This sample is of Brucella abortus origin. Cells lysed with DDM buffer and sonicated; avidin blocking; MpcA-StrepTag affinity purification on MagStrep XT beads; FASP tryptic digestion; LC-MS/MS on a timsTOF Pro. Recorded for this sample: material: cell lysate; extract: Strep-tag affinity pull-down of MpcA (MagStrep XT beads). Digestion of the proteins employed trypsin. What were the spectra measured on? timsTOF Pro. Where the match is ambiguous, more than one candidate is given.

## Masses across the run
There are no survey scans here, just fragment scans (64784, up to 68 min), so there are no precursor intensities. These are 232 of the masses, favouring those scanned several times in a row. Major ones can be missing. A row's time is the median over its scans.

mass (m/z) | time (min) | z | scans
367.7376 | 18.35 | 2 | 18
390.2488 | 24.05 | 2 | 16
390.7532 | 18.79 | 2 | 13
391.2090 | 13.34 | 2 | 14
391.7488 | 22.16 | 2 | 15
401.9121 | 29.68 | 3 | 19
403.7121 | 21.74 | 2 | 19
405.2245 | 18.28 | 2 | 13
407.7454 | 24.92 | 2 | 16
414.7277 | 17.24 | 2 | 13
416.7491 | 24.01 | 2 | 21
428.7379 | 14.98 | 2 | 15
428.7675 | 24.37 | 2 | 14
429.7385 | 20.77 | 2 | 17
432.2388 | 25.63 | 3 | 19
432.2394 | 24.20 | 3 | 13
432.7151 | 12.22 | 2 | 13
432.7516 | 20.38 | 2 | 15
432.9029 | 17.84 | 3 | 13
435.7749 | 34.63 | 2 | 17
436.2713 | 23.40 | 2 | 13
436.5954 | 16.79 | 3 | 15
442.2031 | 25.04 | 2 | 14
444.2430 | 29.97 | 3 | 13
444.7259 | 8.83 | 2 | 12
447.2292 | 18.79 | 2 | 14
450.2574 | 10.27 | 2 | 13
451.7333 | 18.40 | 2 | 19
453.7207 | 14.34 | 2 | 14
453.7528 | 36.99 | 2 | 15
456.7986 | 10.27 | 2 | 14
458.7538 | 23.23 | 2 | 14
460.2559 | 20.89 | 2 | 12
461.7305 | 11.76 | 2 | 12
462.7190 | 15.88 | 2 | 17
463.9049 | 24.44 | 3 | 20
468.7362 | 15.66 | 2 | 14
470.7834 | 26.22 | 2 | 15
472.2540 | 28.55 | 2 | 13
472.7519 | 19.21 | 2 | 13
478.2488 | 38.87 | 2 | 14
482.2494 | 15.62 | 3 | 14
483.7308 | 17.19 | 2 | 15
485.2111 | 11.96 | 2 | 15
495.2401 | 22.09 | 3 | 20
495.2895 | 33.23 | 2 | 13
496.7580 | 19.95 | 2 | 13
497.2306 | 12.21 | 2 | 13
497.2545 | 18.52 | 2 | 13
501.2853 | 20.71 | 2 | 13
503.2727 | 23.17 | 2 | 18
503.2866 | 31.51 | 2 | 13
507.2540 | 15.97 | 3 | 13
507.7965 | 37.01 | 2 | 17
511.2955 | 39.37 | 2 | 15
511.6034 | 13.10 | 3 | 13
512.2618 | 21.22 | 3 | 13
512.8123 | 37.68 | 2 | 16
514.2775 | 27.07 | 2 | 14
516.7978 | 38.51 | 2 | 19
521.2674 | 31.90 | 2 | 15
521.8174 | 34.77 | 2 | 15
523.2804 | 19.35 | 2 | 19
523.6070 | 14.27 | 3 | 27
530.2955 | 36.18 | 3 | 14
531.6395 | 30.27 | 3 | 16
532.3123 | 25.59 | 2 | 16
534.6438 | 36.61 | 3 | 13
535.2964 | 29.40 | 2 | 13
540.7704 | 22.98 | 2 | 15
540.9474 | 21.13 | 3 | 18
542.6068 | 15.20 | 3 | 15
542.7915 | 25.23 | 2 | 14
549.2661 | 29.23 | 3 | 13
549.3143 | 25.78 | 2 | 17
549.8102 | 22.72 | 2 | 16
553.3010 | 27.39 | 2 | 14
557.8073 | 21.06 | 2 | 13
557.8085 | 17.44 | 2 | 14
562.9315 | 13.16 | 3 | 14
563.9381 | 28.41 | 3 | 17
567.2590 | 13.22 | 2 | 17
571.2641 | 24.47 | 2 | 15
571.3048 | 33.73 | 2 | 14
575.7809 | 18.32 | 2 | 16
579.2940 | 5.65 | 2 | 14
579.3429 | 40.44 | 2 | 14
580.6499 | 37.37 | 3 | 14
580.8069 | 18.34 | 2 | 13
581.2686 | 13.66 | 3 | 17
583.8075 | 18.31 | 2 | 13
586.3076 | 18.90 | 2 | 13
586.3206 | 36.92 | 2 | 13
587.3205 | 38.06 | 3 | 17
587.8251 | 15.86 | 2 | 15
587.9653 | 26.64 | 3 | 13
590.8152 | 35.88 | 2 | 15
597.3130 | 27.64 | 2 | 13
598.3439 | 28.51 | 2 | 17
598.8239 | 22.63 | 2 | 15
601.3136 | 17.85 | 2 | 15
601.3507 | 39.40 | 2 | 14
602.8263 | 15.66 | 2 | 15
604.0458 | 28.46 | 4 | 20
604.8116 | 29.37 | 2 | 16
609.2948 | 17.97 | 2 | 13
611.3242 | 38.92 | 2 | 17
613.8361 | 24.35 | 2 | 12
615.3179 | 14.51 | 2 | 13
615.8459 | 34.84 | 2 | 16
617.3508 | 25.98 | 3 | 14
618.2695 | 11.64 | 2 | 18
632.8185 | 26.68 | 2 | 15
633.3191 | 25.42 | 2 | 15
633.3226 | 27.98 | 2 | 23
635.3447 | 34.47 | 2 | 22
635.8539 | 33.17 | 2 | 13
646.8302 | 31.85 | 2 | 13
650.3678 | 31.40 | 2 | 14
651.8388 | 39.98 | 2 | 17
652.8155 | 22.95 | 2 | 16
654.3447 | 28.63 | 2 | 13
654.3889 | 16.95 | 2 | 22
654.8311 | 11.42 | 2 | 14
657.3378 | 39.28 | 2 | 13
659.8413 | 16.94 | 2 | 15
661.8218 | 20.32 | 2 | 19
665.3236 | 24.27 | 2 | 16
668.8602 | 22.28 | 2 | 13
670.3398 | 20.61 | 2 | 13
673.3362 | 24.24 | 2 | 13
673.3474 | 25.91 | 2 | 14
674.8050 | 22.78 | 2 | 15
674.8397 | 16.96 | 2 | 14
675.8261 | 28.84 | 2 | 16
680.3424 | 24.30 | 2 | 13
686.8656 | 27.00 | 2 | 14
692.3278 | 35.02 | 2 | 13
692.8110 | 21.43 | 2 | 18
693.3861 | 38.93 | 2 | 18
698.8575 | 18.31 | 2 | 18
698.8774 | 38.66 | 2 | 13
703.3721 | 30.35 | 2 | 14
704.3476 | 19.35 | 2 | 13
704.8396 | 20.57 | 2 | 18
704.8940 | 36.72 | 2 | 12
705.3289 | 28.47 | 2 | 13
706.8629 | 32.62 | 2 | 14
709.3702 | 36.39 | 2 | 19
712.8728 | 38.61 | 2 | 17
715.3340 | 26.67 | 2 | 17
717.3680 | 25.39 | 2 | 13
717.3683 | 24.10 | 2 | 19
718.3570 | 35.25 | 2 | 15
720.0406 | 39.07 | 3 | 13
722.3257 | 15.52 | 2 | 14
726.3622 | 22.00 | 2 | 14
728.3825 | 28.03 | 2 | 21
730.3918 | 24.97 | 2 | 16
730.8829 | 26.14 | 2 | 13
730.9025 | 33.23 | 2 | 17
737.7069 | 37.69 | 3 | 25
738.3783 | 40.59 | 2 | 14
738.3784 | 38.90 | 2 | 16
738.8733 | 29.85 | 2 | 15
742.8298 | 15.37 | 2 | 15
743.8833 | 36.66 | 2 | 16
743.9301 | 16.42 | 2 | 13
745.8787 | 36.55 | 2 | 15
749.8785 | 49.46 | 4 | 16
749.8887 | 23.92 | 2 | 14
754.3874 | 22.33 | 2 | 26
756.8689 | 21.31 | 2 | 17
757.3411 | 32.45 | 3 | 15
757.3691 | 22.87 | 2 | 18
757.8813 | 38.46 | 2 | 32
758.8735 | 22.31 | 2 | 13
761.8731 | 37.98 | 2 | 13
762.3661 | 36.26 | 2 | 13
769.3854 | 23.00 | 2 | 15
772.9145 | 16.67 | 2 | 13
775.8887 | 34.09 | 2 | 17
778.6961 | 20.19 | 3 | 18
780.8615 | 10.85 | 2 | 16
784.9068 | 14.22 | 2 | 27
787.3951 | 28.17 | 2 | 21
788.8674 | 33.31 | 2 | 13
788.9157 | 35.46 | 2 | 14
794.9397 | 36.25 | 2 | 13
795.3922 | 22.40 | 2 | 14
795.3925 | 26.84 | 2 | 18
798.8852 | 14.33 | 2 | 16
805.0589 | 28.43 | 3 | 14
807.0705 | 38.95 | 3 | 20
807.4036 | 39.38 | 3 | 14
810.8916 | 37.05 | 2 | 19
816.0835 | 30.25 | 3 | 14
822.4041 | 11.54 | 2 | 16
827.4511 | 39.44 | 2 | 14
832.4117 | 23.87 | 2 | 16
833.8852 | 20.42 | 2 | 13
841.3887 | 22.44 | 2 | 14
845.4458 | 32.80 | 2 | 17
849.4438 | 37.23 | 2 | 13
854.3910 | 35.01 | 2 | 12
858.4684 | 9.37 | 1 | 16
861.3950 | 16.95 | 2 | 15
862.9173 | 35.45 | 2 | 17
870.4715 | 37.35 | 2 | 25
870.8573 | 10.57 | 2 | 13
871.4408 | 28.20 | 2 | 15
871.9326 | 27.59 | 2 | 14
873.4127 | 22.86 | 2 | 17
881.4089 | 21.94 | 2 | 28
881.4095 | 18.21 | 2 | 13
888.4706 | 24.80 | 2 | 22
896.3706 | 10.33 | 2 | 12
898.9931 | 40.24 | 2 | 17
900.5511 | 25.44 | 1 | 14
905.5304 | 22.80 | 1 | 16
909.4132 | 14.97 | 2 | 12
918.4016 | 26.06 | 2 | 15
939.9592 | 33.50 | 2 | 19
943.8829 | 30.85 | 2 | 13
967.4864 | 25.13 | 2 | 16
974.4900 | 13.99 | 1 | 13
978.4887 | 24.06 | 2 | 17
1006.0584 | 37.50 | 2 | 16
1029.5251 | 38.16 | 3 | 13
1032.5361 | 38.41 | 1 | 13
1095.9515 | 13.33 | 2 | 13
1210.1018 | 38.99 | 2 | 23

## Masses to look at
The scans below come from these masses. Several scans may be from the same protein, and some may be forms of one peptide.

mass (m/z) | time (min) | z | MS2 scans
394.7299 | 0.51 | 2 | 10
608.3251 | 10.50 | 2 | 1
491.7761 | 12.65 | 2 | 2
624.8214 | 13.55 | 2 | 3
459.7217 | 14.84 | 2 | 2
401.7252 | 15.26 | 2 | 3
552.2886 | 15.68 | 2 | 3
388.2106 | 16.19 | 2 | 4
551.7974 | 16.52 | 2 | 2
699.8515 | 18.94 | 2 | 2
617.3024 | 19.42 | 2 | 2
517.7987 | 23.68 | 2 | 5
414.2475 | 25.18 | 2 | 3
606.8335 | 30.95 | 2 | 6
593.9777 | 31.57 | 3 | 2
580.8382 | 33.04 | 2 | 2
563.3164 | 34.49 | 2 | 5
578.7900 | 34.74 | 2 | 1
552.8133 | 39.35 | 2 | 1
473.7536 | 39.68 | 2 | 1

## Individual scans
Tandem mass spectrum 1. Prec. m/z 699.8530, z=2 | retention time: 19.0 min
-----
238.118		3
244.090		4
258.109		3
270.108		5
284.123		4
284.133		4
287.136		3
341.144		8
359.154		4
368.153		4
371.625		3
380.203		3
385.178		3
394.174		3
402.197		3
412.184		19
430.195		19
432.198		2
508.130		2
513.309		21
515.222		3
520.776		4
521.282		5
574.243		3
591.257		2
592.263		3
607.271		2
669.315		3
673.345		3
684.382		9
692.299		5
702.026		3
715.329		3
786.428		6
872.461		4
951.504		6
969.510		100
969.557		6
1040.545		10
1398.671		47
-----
Marked peaks:
| m/z | ion |
|---|---|
| 513.309 | y4 |
| 684.382 | y6 |
| 872.461 | y8 |
| 969.510 | y9 |
| 1040.545 | y10 |
| 520.776 | y10++ |
| 258.109 | b3 |
| 359.154 | b4 |
| 430.195 | b5 |
| 715.329 | b8 |
| 951.504 | y9-H2O |
| 341.144 | b4-H2O |
| 412.184 | b5-H2O |
| 402.197 | a5 |
Candidate: AGETAPSTGNPLQR - good

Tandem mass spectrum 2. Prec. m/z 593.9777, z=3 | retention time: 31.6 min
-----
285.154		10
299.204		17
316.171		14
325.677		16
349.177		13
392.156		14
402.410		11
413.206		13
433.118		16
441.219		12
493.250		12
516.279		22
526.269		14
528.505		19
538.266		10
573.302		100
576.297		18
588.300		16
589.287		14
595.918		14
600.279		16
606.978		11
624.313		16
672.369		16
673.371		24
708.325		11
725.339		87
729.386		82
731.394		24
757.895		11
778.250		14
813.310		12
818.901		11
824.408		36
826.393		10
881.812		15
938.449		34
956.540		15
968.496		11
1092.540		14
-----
Marked peaks:
| m/z | ion |
|---|---|
| 516.279 | y5 |
| 573.302 | y6 |
| 672.369 | y7 |
| 729.386 | y8 |
| 757.895 | y16++ |
| 493.250 | b6 |
| 725.339 | b8 |
| 824.408 | b9 |
| 938.449 | b10 |
| 526.269 | b11++ |
| 576.297 | b7-H2O |
| 624.313 | b14-NH3++ |
| 588.300 | parent-NH3+++ |
| 285.154 | internal-NIG |
Candidate: AGHGGITMVNIGVGPSNAK - firm

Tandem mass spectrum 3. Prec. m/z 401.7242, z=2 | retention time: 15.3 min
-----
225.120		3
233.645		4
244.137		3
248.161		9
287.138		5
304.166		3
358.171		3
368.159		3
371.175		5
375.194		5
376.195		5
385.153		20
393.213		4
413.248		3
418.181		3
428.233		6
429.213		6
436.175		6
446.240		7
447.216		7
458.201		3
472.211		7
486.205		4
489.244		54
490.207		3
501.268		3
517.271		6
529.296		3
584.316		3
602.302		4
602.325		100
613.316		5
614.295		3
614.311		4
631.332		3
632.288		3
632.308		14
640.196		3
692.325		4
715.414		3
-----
Marked peaks:
| m/z | ion |
|---|---|
| 304.166 | y2 |
| 375.194 | y3 |
| 489.244 | y4 |
| 602.325 | y5 |
| 715.414 | y6 |
| 287.138 | y2-NH3 |
| 358.171 | y3-NH3 |
| 472.211 | y4-NH3 |
| 584.316 | y5-H2O |
| 393.213 | parent-NH3++ |
Candidate: SIINAER - firm

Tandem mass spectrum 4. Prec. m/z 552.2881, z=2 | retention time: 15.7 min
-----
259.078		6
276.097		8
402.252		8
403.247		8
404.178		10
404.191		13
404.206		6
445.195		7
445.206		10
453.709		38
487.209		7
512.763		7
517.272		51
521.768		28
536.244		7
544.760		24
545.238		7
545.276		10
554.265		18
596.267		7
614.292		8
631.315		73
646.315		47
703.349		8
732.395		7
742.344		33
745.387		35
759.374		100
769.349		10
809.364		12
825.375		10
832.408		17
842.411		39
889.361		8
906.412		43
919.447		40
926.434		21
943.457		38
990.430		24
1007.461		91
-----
Marked peaks:
| m/z | ion |
|---|---|
| 402.252 | y4 |
| 517.272 | y5 |
| 646.315 | y6 |
| 745.387 | y7 |
| 832.408 | y8 |
| 919.447 | y9 |
Candidate: AISSVEN(deam)GVAR - good

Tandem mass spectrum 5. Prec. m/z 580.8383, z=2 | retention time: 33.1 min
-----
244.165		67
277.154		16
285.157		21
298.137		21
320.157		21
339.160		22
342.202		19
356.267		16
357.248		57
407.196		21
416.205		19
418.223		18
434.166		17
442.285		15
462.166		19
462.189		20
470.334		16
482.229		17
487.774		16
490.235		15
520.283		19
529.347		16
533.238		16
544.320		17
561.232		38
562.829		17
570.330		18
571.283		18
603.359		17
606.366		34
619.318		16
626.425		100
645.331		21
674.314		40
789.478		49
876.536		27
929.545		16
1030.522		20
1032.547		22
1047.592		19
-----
Marked peaks:
| m/z | ion |
|---|---|
| 244.165 | y2 |
| 357.248 | y3 |
| 470.334 | y4 |
| 626.425 | y6 |
| 789.478 | y7 |
| 876.536 | y8 |
| 1047.592 | y10 |
| 285.157 | b3 |
| 674.314 | b7-NH3 |
| 407.196 | internal-SYGV |
Candidate: IGNSYGVIIPK - firm

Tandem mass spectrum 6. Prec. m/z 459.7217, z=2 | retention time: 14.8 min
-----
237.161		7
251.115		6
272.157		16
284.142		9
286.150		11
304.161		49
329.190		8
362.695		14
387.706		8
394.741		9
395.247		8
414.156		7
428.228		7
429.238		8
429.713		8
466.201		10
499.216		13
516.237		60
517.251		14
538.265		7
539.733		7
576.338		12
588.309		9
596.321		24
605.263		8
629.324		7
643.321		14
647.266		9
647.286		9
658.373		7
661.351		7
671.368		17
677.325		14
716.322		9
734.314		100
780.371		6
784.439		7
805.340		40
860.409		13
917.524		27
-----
Marked peaks:
| m/z | ion |
|---|---|
| 304.161 | y2 |
| 516.237 | y4 |
| 647.286 | y5 |
| 734.314 | y6 |
| 805.340 | y7 |
| 272.157 | b3 |
| 286.150 | y2-H2O |
| 499.216 | y4-NH3 |
Candidate: IASMPDER - firm

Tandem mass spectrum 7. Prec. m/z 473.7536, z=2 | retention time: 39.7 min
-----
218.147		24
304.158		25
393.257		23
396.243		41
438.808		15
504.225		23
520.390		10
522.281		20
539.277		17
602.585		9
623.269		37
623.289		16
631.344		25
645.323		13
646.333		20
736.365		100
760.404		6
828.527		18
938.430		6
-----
Marked peaks: no ion series assigned
Candidate: no reliable match

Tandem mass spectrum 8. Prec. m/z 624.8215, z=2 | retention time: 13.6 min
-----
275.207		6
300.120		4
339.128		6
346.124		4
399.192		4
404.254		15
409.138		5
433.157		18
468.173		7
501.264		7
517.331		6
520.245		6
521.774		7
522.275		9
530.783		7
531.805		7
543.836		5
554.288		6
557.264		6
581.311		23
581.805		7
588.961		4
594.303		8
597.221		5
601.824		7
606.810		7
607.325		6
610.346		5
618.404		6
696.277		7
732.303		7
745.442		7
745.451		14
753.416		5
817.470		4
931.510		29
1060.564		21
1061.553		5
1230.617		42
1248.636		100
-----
Marked peaks:
| m/z | ion |
|---|---|
| 275.207 | y2 |
| 404.254 | y3 |
| 517.331 | y4 |
| 745.442 | y6 |
| 931.510 | y8 |
| 1060.564 | y9 |
| 530.783 | y9++ |
| 581.311 | y10++ |
| 433.157 | b4 |
| 732.303 | b7 |
| 521.774 | y9-H2O++ |
| 522.275 | y9-NH3++ |
| 300.120 | b3-H2O |
| 1248.636 | parent |
| 346.124 | internal-TED |
Candidate: STEDAEVLEKK - firm

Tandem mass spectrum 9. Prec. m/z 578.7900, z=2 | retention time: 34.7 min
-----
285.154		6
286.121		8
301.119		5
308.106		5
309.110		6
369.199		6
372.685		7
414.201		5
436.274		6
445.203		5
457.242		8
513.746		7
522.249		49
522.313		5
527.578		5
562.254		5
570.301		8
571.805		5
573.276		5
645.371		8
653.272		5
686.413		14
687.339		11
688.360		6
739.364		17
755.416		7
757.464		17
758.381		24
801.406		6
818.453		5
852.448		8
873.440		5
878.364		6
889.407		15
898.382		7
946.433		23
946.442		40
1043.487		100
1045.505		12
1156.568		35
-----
Marked peaks:
| m/z | ion |
|---|---|
| 457.242 | y3 |
| 687.339 | y5 |
| 758.381 | y6 |
| 889.407 | y7 |
| 445.203 | y7++ |
| 946.433 | y8 |
| 1043.487 | y9 |
| 522.249 | y9++ |
| 1156.568 | parent |
| 286.121 | internal-PGM |
Candidate: LPGMATEFYK - firm

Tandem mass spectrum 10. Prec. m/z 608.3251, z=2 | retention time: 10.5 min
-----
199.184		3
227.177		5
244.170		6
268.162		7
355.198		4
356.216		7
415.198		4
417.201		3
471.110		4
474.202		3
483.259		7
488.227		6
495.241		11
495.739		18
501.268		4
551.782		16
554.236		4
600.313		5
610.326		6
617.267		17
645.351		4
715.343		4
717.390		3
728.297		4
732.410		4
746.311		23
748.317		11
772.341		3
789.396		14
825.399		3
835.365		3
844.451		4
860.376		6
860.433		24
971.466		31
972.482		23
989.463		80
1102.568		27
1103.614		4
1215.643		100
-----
Marked peaks:
| m/z | ion |
|---|---|
| 244.170 | y2 |
| 501.268 | y4 |
| 789.396 | y6 |
| 860.433 | y7 |
| 989.463 | y8 |
| 495.241 | y8++ |
| 1102.568 | y9 |
| 551.782 | y9++ |
| 227.177 | b2 |
| 356.216 | b3 |
| 972.482 | b8 |
| 355.198 | y3-H2O |
| 483.259 | y4-H2O |
| 971.466 | y8-H2O |
| 199.184 | a2 |
| 1215.643 | parent |
| 474.202 | internal-IEAC(cam) |
| 488.227 | internal-AC(cam)KQ |
Candidate: IIEAC(cam)KQEPK - firm

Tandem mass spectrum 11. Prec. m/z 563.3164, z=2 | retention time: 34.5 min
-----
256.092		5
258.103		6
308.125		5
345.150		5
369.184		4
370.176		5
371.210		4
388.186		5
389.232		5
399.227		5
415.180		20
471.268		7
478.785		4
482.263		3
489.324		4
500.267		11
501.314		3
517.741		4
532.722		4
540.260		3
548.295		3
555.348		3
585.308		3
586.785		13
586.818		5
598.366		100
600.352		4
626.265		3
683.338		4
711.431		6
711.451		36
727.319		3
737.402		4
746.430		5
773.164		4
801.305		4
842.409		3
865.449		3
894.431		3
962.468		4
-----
Marked peaks:
| m/z | ion |
|---|---|
| 501.314 | y4 |
| 598.366 | y5 |
| 711.451 | y6 |
| 415.180 | b4 |
| 371.210 | y3-NH3 |
Candidate: GDEIIPIVNR - good

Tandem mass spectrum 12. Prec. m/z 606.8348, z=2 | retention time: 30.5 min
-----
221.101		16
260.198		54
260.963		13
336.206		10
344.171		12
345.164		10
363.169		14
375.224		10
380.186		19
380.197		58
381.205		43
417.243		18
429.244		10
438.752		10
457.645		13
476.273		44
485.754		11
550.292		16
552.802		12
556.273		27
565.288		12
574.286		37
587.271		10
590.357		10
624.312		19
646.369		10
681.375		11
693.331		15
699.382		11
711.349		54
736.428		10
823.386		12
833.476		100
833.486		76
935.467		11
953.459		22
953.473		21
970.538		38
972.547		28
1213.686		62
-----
Marked peaks:
| m/z | ion |
|---|---|
| 260.198 | y2 |
| 375.224 | y3 |
| 476.273 | y4 |
| 736.428 | y6 |
| 833.476 | y7 |
| 417.243 | y7++ |
| 970.538 | y8 |
| 550.292 | y9++ |
| 380.197 | b3 |
| 624.312 | b5 |
| 953.473 | b8 |
| 935.467 | b8-H2O |
| 574.286 | internal-PFLTD |
Candidate: IEHPFLTDIK - firm

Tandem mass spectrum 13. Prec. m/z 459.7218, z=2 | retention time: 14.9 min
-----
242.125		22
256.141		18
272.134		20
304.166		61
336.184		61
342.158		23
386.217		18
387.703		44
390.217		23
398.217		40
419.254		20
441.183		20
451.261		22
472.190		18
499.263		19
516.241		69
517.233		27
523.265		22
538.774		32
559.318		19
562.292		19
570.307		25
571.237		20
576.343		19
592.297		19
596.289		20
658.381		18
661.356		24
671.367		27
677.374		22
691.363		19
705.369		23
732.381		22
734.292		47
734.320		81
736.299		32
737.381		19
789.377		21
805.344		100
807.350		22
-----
The same precursor as scan 6 and at about the same time. Shared peaks include scan 6's y2, y4, y6 and y7.
Marked peaks:
| m/z | ion |
|---|---|
| 304.166 | y2 |
| 516.241 | y4 |
| 734.320 | y6 |
| 805.344 | y7 |
Candidate: IASMPDER - good

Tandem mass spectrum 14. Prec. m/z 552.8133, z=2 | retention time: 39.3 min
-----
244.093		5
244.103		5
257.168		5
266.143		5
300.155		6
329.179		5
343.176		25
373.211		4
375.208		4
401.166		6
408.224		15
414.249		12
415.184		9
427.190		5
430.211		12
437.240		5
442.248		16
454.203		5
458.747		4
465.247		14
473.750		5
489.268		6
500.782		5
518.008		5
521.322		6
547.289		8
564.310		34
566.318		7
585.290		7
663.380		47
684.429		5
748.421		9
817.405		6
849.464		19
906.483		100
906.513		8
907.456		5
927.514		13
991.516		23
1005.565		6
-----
Marked peaks:
| m/z | ion |
|---|---|
| 408.224 | y3 |
| 465.247 | y4 |
| 564.310 | y5 |
| 663.380 | y6 |
| 849.464 | y7 |
| 906.483 | y8 |
| 1005.565 | y9 |
| 442.248 | b4 |
| 547.289 | y5-NH3 |
| 414.249 | a4 |
| 343.176 | internal-VGW |
Candidate: VVGWVVGFNK - firm

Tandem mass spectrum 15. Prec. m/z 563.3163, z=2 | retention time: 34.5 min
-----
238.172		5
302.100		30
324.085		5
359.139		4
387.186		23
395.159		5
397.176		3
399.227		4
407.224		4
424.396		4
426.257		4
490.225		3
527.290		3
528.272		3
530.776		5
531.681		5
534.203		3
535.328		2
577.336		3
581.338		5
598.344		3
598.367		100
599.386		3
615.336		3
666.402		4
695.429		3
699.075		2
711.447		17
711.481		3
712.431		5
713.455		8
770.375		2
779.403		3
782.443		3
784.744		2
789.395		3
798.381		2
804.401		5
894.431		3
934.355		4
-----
Marked peaks:
| m/z | ion |
|---|---|
| 598.367 | y5 |
| 711.447 | y6 |
| 302.100 | b3 |
| 528.272 | b5 |
| 581.338 | y5-NH3 |
| 397.176 | b4-H2O |
Candidate: GDEIIPIVNR - good

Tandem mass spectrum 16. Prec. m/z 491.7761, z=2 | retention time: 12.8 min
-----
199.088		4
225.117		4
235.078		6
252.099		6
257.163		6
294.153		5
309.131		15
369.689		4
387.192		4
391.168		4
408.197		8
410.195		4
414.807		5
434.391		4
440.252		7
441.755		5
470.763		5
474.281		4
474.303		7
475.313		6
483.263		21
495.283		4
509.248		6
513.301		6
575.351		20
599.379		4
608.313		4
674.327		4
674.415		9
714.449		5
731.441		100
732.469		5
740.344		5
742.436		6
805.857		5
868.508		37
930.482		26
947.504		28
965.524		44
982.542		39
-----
Marked peaks:
| m/z | ion |
|---|---|
| 474.303 | y4 |
| 575.351 | y5 |
| 674.415 | y6 |
| 731.441 | y7 |
| 868.508 | y8 |
| 309.131 | b3 |
| 408.197 | b4 |
| 509.248 | b5 |
| 608.313 | b6 |
| 257.163 | y2-NH3 |
| 235.078 | b2-NH3 |
| 391.168 | b4-NH3 |
| 483.263 | parent-NH3++ |
| 982.542 | parent |
Candidate: NHGVTVTVR - firm

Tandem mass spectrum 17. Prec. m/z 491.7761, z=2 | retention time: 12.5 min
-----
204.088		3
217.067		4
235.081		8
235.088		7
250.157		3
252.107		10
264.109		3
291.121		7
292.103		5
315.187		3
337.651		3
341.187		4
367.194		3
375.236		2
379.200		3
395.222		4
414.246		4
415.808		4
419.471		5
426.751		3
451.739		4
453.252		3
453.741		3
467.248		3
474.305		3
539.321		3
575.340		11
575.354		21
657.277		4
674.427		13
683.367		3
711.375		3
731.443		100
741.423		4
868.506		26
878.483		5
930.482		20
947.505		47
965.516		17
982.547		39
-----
The same precursor as scan 16 and at about the same time. The peaks in common include scan 16's y4, y5, y6, y7 and y8.
Marked peaks:
| m/z | ion |
|---|---|
| 375.236 | y3 |
| 474.305 | y4 |
| 575.354 | y5 |
| 674.427 | y6 |
| 731.443 | y7 |
| 868.506 | y8 |
| 252.107 | b2 |
| 235.081 | b2-NH3 |
| 291.121 | b3-H2O |
| 292.103 | b3-NH3 |
| 982.547 | parent |
Candidate: NHGVTVTVR - firm

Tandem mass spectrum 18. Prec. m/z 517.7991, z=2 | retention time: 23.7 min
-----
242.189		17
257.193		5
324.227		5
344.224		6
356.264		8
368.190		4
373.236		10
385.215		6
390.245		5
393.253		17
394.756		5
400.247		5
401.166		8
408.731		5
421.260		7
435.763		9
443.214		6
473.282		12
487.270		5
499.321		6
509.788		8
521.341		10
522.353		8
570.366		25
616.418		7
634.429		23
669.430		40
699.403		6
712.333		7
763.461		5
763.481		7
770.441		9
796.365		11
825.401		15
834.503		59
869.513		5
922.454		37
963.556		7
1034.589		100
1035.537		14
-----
Marked peaks:
| m/z | ion |
|---|---|
| 393.253 | y3 |
| 521.341 | y4 |
| 634.429 | y5 |
| 763.481 | y6 |
| 834.503 | y7 |
| 963.556 | y8 |
| 401.166 | b4 |
| 770.441 | b7 |
| 869.513 | b8 |
| 373.236 | y6-H2O++ |
| 473.282 | y8-H2O++ |
| 1034.589 | parent |
| 356.264 | internal-KKV |
| 443.214 | internal-EAEL |
| 499.321 | internal-ELKK |
Candidate: AEAELKKVF - firm

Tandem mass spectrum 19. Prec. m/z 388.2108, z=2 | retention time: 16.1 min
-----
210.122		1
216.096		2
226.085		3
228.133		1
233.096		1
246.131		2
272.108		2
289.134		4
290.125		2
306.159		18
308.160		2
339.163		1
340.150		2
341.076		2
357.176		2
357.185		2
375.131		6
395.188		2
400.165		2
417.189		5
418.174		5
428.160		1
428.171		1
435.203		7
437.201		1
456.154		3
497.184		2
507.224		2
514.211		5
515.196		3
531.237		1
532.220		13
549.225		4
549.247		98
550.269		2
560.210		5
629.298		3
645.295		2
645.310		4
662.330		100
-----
Marked peaks: no ion series assigned
Candidate: unknown

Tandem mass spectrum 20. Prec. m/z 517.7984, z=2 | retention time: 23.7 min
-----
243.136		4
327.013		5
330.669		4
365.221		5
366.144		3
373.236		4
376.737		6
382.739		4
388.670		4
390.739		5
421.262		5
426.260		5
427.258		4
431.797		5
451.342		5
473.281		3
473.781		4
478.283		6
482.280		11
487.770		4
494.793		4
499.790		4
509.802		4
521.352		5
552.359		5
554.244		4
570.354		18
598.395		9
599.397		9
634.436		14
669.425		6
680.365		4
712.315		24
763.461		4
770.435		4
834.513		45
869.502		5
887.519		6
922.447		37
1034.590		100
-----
The same precursor as scan 18 and at about the same time. Recurring here: that scan's b7, b8, y4, y5 and y7.
Marked peaks:
| m/z | ion |
|---|---|
| 521.352 | y4 |
| 634.436 | y5 |
| 763.461 | y6 |
| 834.513 | y7 |
| 482.280 | y8++ |
| 770.435 | b7 |
| 869.502 | b8 |
| 373.236 | y6-H2O++ |
| 473.281 | y8-H2O++ |
| 426.260 | b8-H2O++ |
| 1034.590 | parent |
| 473.781 | y8-H2O++ isotope |
Candidate: AEAELKKVF - firm

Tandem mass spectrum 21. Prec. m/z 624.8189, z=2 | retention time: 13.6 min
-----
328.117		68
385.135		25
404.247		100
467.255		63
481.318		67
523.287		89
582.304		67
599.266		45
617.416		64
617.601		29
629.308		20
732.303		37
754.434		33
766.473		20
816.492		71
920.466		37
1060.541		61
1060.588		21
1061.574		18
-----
Same precursor as scan 8 and at about the same time. Shared peaks include that scan's b7, y3 and y9.
Marked peaks:
| m/z | ion |
|---|---|
| 404.247 | y3 |
| 816.492 | y7 |
| 1060.541 | y9 |
| 732.303 | b7 |
Candidate: STEDAEVLEKK - good

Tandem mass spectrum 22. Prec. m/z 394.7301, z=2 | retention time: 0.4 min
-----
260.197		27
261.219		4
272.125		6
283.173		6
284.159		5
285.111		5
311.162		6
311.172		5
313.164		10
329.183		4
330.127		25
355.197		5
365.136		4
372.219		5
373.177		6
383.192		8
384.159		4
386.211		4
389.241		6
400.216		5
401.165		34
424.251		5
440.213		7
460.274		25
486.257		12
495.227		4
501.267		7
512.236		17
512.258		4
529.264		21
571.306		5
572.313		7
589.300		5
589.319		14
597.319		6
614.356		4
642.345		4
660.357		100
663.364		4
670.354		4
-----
Marked peaks:
| m/z | ion |
|---|---|
| 260.197 | y2 |
| 389.241 | y3 |
| 460.274 | y4 |
| 589.319 | y5 |
| 660.357 | y6 |
| 329.183 | b3 |
| 400.216 | b4 |
| 529.264 | b5 |
| 642.345 | b6 |
| 372.219 | y3-NH3 |
| 571.306 | y5-H2O |
| 311.172 | b3-H2O |
| 383.192 | b4-NH3 |
| 512.236 | b5-NH3 |
| 313.164 | b6-NH3++ |
| 501.267 | a5 |
| 386.211 | parent-NH3++ |
| 272.125 | internal-AEA |
| 330.127 | internal-EAE |
| 401.165 | internal-AEAE |
Candidate: KAEAELK - firm

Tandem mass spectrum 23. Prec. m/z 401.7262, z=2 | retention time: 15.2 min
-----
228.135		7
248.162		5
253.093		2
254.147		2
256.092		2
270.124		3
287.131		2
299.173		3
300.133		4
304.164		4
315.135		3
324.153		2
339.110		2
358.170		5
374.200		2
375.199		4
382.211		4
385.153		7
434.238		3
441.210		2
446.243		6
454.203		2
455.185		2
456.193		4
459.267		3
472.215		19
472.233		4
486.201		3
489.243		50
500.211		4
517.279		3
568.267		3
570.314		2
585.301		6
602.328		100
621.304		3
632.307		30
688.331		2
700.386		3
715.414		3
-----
The same precursor as scan 3 and at about the same time. The peaks in common include that scan's y2, y3, y4, y5 and y6.
Marked peaks:
| m/z | ion |
|---|---|
| 304.164 | y2 |
| 375.199 | y3 |
| 489.243 | y4 |
| 602.328 | y5 |
| 715.414 | y6 |
| 358.170 | y3-NH3 |
| 472.215 | y4-NH3 |
| 585.301 | y5-NH3 |
| 228.135 | internal-IN |
| 299.173 | internal-INA |
Candidate: SIINAER - firm

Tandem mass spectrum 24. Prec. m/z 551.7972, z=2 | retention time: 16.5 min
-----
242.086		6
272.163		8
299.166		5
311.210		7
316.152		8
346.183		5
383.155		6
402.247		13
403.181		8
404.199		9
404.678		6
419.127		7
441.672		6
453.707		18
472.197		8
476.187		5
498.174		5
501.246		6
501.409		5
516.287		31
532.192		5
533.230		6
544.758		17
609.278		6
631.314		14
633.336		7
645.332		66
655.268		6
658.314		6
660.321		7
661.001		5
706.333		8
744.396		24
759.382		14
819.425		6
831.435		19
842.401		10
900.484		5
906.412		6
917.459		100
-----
Against scan 4, this peptide measures about 0.98 Da lighter. Recurring here: that scan's y4. Moved by the same mass: that scan's y5 to 516.287, y6 to 645.332, y7 to 744.396, y8 to 831.435.
Marked peaks:
| m/z | ion |
|---|---|
| 402.247 | y4 |
| 516.287 | y5 |
| 645.332 | y6 |
| 744.396 | y7 |
| 831.435 | y8 |
| 272.163 | b3 |
| 316.152 | internal-SVE |
| 403.181 | internal-SSVE |
Candidate: AISSVENGVAR - firm

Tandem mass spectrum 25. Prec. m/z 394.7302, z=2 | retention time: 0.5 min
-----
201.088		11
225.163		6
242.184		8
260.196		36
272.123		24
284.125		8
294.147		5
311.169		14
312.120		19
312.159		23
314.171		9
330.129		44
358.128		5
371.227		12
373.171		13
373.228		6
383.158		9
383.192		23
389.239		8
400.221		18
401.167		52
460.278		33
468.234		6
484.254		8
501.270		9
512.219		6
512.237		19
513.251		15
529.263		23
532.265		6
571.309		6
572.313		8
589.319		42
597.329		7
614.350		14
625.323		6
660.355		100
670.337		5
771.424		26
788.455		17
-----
Same precursor as scan 22 and at about the same time. Recurring here: scan 22's b4, b5, y2, y3, y4, y5 and y6.
Marked peaks:
| m/z | ion |
|---|---|
| 260.196 | y2 |
| 389.239 | y3 |
| 460.278 | y4 |
| 589.319 | y5 |
| 660.355 | y6 |
| 400.221 | b4 |
| 529.263 | b5 |
| 371.227 | y3-H2O |
| 571.309 | y5-H2O |
| 311.169 | b3-H2O |
| 312.159 | b3-NH3 |
| 383.192 | b4-NH3 |
| 512.237 | b5-NH3 |
| 625.323 | b6-NH3 |
| 501.270 | a5 |
| 788.455 | parent |
| 201.088 | internal-AE |
| 272.123 | internal-AEA |
| 312.120 | internal-EAE-H2O |
| 314.171 | internal-AEL |
| 330.129 | internal-EAE |
| 401.167 | internal-AEAE |
Candidate: KAEAELK - firm

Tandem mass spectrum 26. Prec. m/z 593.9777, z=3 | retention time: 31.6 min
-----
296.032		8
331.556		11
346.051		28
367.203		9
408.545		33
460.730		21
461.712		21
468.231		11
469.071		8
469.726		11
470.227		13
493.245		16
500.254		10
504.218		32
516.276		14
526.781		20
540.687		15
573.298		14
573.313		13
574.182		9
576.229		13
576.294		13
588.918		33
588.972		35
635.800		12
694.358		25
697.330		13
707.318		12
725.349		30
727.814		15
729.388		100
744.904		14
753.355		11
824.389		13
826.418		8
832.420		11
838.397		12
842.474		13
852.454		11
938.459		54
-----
The same precursor as scan 2 and at about the same time. Shared peaks include that scan's b6, b8, b10, y5, y6 and y8.
Marked peaks:
| m/z | ion |
|---|---|
| 516.276 | y5 |
| 573.298 | y6 |
| 729.388 | y8 |
| 842.474 | y9 |
| 826.418 | y17++ |
| 493.245 | b6 |
| 725.349 | b8 |
| 938.459 | b10 |
| 469.726 | b10++ |
| 576.294 | b7-H2O |
| 707.318 | b8-H2O |
| 460.730 | b10-H2O++ |
| 470.227 | b10++ isotope |
Candidate: AGHGGITMVNIGVGPSNAK - good

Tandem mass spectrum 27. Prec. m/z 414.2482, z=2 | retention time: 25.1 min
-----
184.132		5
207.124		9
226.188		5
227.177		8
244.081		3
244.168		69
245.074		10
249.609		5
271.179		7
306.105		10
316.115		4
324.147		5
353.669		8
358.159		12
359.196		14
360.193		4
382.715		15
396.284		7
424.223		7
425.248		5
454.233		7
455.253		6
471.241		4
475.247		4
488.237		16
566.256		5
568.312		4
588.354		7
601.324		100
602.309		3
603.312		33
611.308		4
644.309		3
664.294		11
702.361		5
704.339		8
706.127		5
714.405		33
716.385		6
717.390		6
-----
Marked peaks:
| m/z | ion |
|---|---|
| 244.168 | y2 |
| 359.196 | y3 |
| 488.237 | y4 |
| 601.324 | y5 |
| 714.405 | y6 |
| 227.177 | b2 |
Candidate: LLLEDPK - firm

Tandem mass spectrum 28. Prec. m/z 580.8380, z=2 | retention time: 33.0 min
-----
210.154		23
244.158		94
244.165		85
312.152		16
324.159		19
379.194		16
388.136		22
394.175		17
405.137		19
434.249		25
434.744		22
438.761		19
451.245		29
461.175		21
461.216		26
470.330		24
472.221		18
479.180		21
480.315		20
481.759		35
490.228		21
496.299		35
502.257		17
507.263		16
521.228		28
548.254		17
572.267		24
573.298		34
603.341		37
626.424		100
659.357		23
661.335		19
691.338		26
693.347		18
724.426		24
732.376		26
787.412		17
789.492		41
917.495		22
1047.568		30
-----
Same precursor as scan 5 and at about the same time. The peaks in common include scan 5's y2, y4, y6, y7 and y10.
Marked peaks:
| m/z | ion |
|---|---|
| 244.165 | y2 |
| 470.330 | y4 |
| 626.424 | y6 |
| 789.492 | y7 |
| 438.761 | y8++ |
| 1047.568 | y10 |
| 691.338 | b7 |
| 917.495 | b9 |
| 787.412 | b8-NH3 |
Candidate: IGNSYGVIIPK - firm

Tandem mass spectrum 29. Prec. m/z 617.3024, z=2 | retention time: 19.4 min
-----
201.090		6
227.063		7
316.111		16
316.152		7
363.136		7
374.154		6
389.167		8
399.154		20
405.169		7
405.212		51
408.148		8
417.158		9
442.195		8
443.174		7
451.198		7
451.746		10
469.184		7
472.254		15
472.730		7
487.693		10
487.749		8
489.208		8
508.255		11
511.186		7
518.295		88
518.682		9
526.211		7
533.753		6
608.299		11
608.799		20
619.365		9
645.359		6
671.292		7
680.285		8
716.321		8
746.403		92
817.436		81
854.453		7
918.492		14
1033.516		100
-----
Marked peaks:
| m/z | ion |
|---|---|
| 405.212 | y3 |
| 518.295 | y4 |
| 746.403 | y6 |
| 817.436 | y7 |
| 918.492 | y8 |
| 1033.516 | y9 |
| 201.090 | b2 |
| 316.111 | b3 |
| 417.158 | b4 |
| 716.321 | b7 |
| 508.255 | y9-H2O++ |
| 399.154 | b4-H2O |
| 389.167 | a4 |
| 608.299 | parent-H2O++ |
| 608.799 | parent-NH3++ |
Candidate: AEDTAEVIETR - firm

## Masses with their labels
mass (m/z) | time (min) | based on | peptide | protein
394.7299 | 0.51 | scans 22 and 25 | KAEAELK | hdeA
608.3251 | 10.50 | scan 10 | IIEAC(cam)KQEPK | hdeA
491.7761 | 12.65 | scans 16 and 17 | NHGVTVTVR | amn
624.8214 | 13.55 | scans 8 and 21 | STEDAEVLEKK | Transcriptional regulator, AbrB family (Q57EH5)
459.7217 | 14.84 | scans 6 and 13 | IASMPDER | amn
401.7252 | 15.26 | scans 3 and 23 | SIINAER | gmk
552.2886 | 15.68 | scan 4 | AISSVEN(deam)GVAR | gmk
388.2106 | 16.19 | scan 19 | not assigned | -
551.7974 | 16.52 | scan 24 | AISSVENGVAR | gmk
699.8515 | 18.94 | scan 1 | AGETAPSTGNPLQR | amn
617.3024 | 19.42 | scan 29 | AEDTAEVIETR | gmk
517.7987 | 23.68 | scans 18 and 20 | AEAELKKVF | hdeA
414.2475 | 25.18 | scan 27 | LLLEDPK | gmk
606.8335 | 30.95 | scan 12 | IEHPFLTDIK | amn
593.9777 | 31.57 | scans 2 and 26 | AGHGGITMVNIGVGPSNAK | amn
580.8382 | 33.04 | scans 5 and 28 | IGNSYGVIIPK | Transcriptional regulator, AbrB family (Q57EH5)
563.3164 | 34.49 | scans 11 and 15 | GDEIIPIVNR | pncA
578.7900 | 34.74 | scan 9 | LPGMATEFYK | amn
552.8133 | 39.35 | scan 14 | VVGWVVGFNK | hdeA
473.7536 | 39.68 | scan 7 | not assigned | -

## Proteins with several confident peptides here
- Scans 1, 2, 6, 9, 12, 13, 16, 17 and 26: 6 peptides of AMP nucleosidase (amn, Q2YMW4). These scans cover residues 5-14, 118-126, 257-270, 282-300, 452-461 and 478-485 of its 500 residues.
- Scans 3, 4, 23, 24, 27 and 29: 4 peptides of Guanylate kinase (gmk, Q57EQ3). These scans cover residues 2-12, 33-39, 149-159 and 191-197 of its 220 residues.
- Scans 5, 8, 21 and 28: 2 peptides of Transcriptional regulator, AbrB family (BruAb1_0580, Q57EH5). These scans cover residues 8-18 and 46-56 of its 76 residues.
- Scans 10, 14, 18, 20, 22 and 25: 4 peptides of Probable acid stress chaperone HdeA (hdeA, Q577F1). These scans cover residues 60-69, 90-99 and 105-114 of its 114 residues.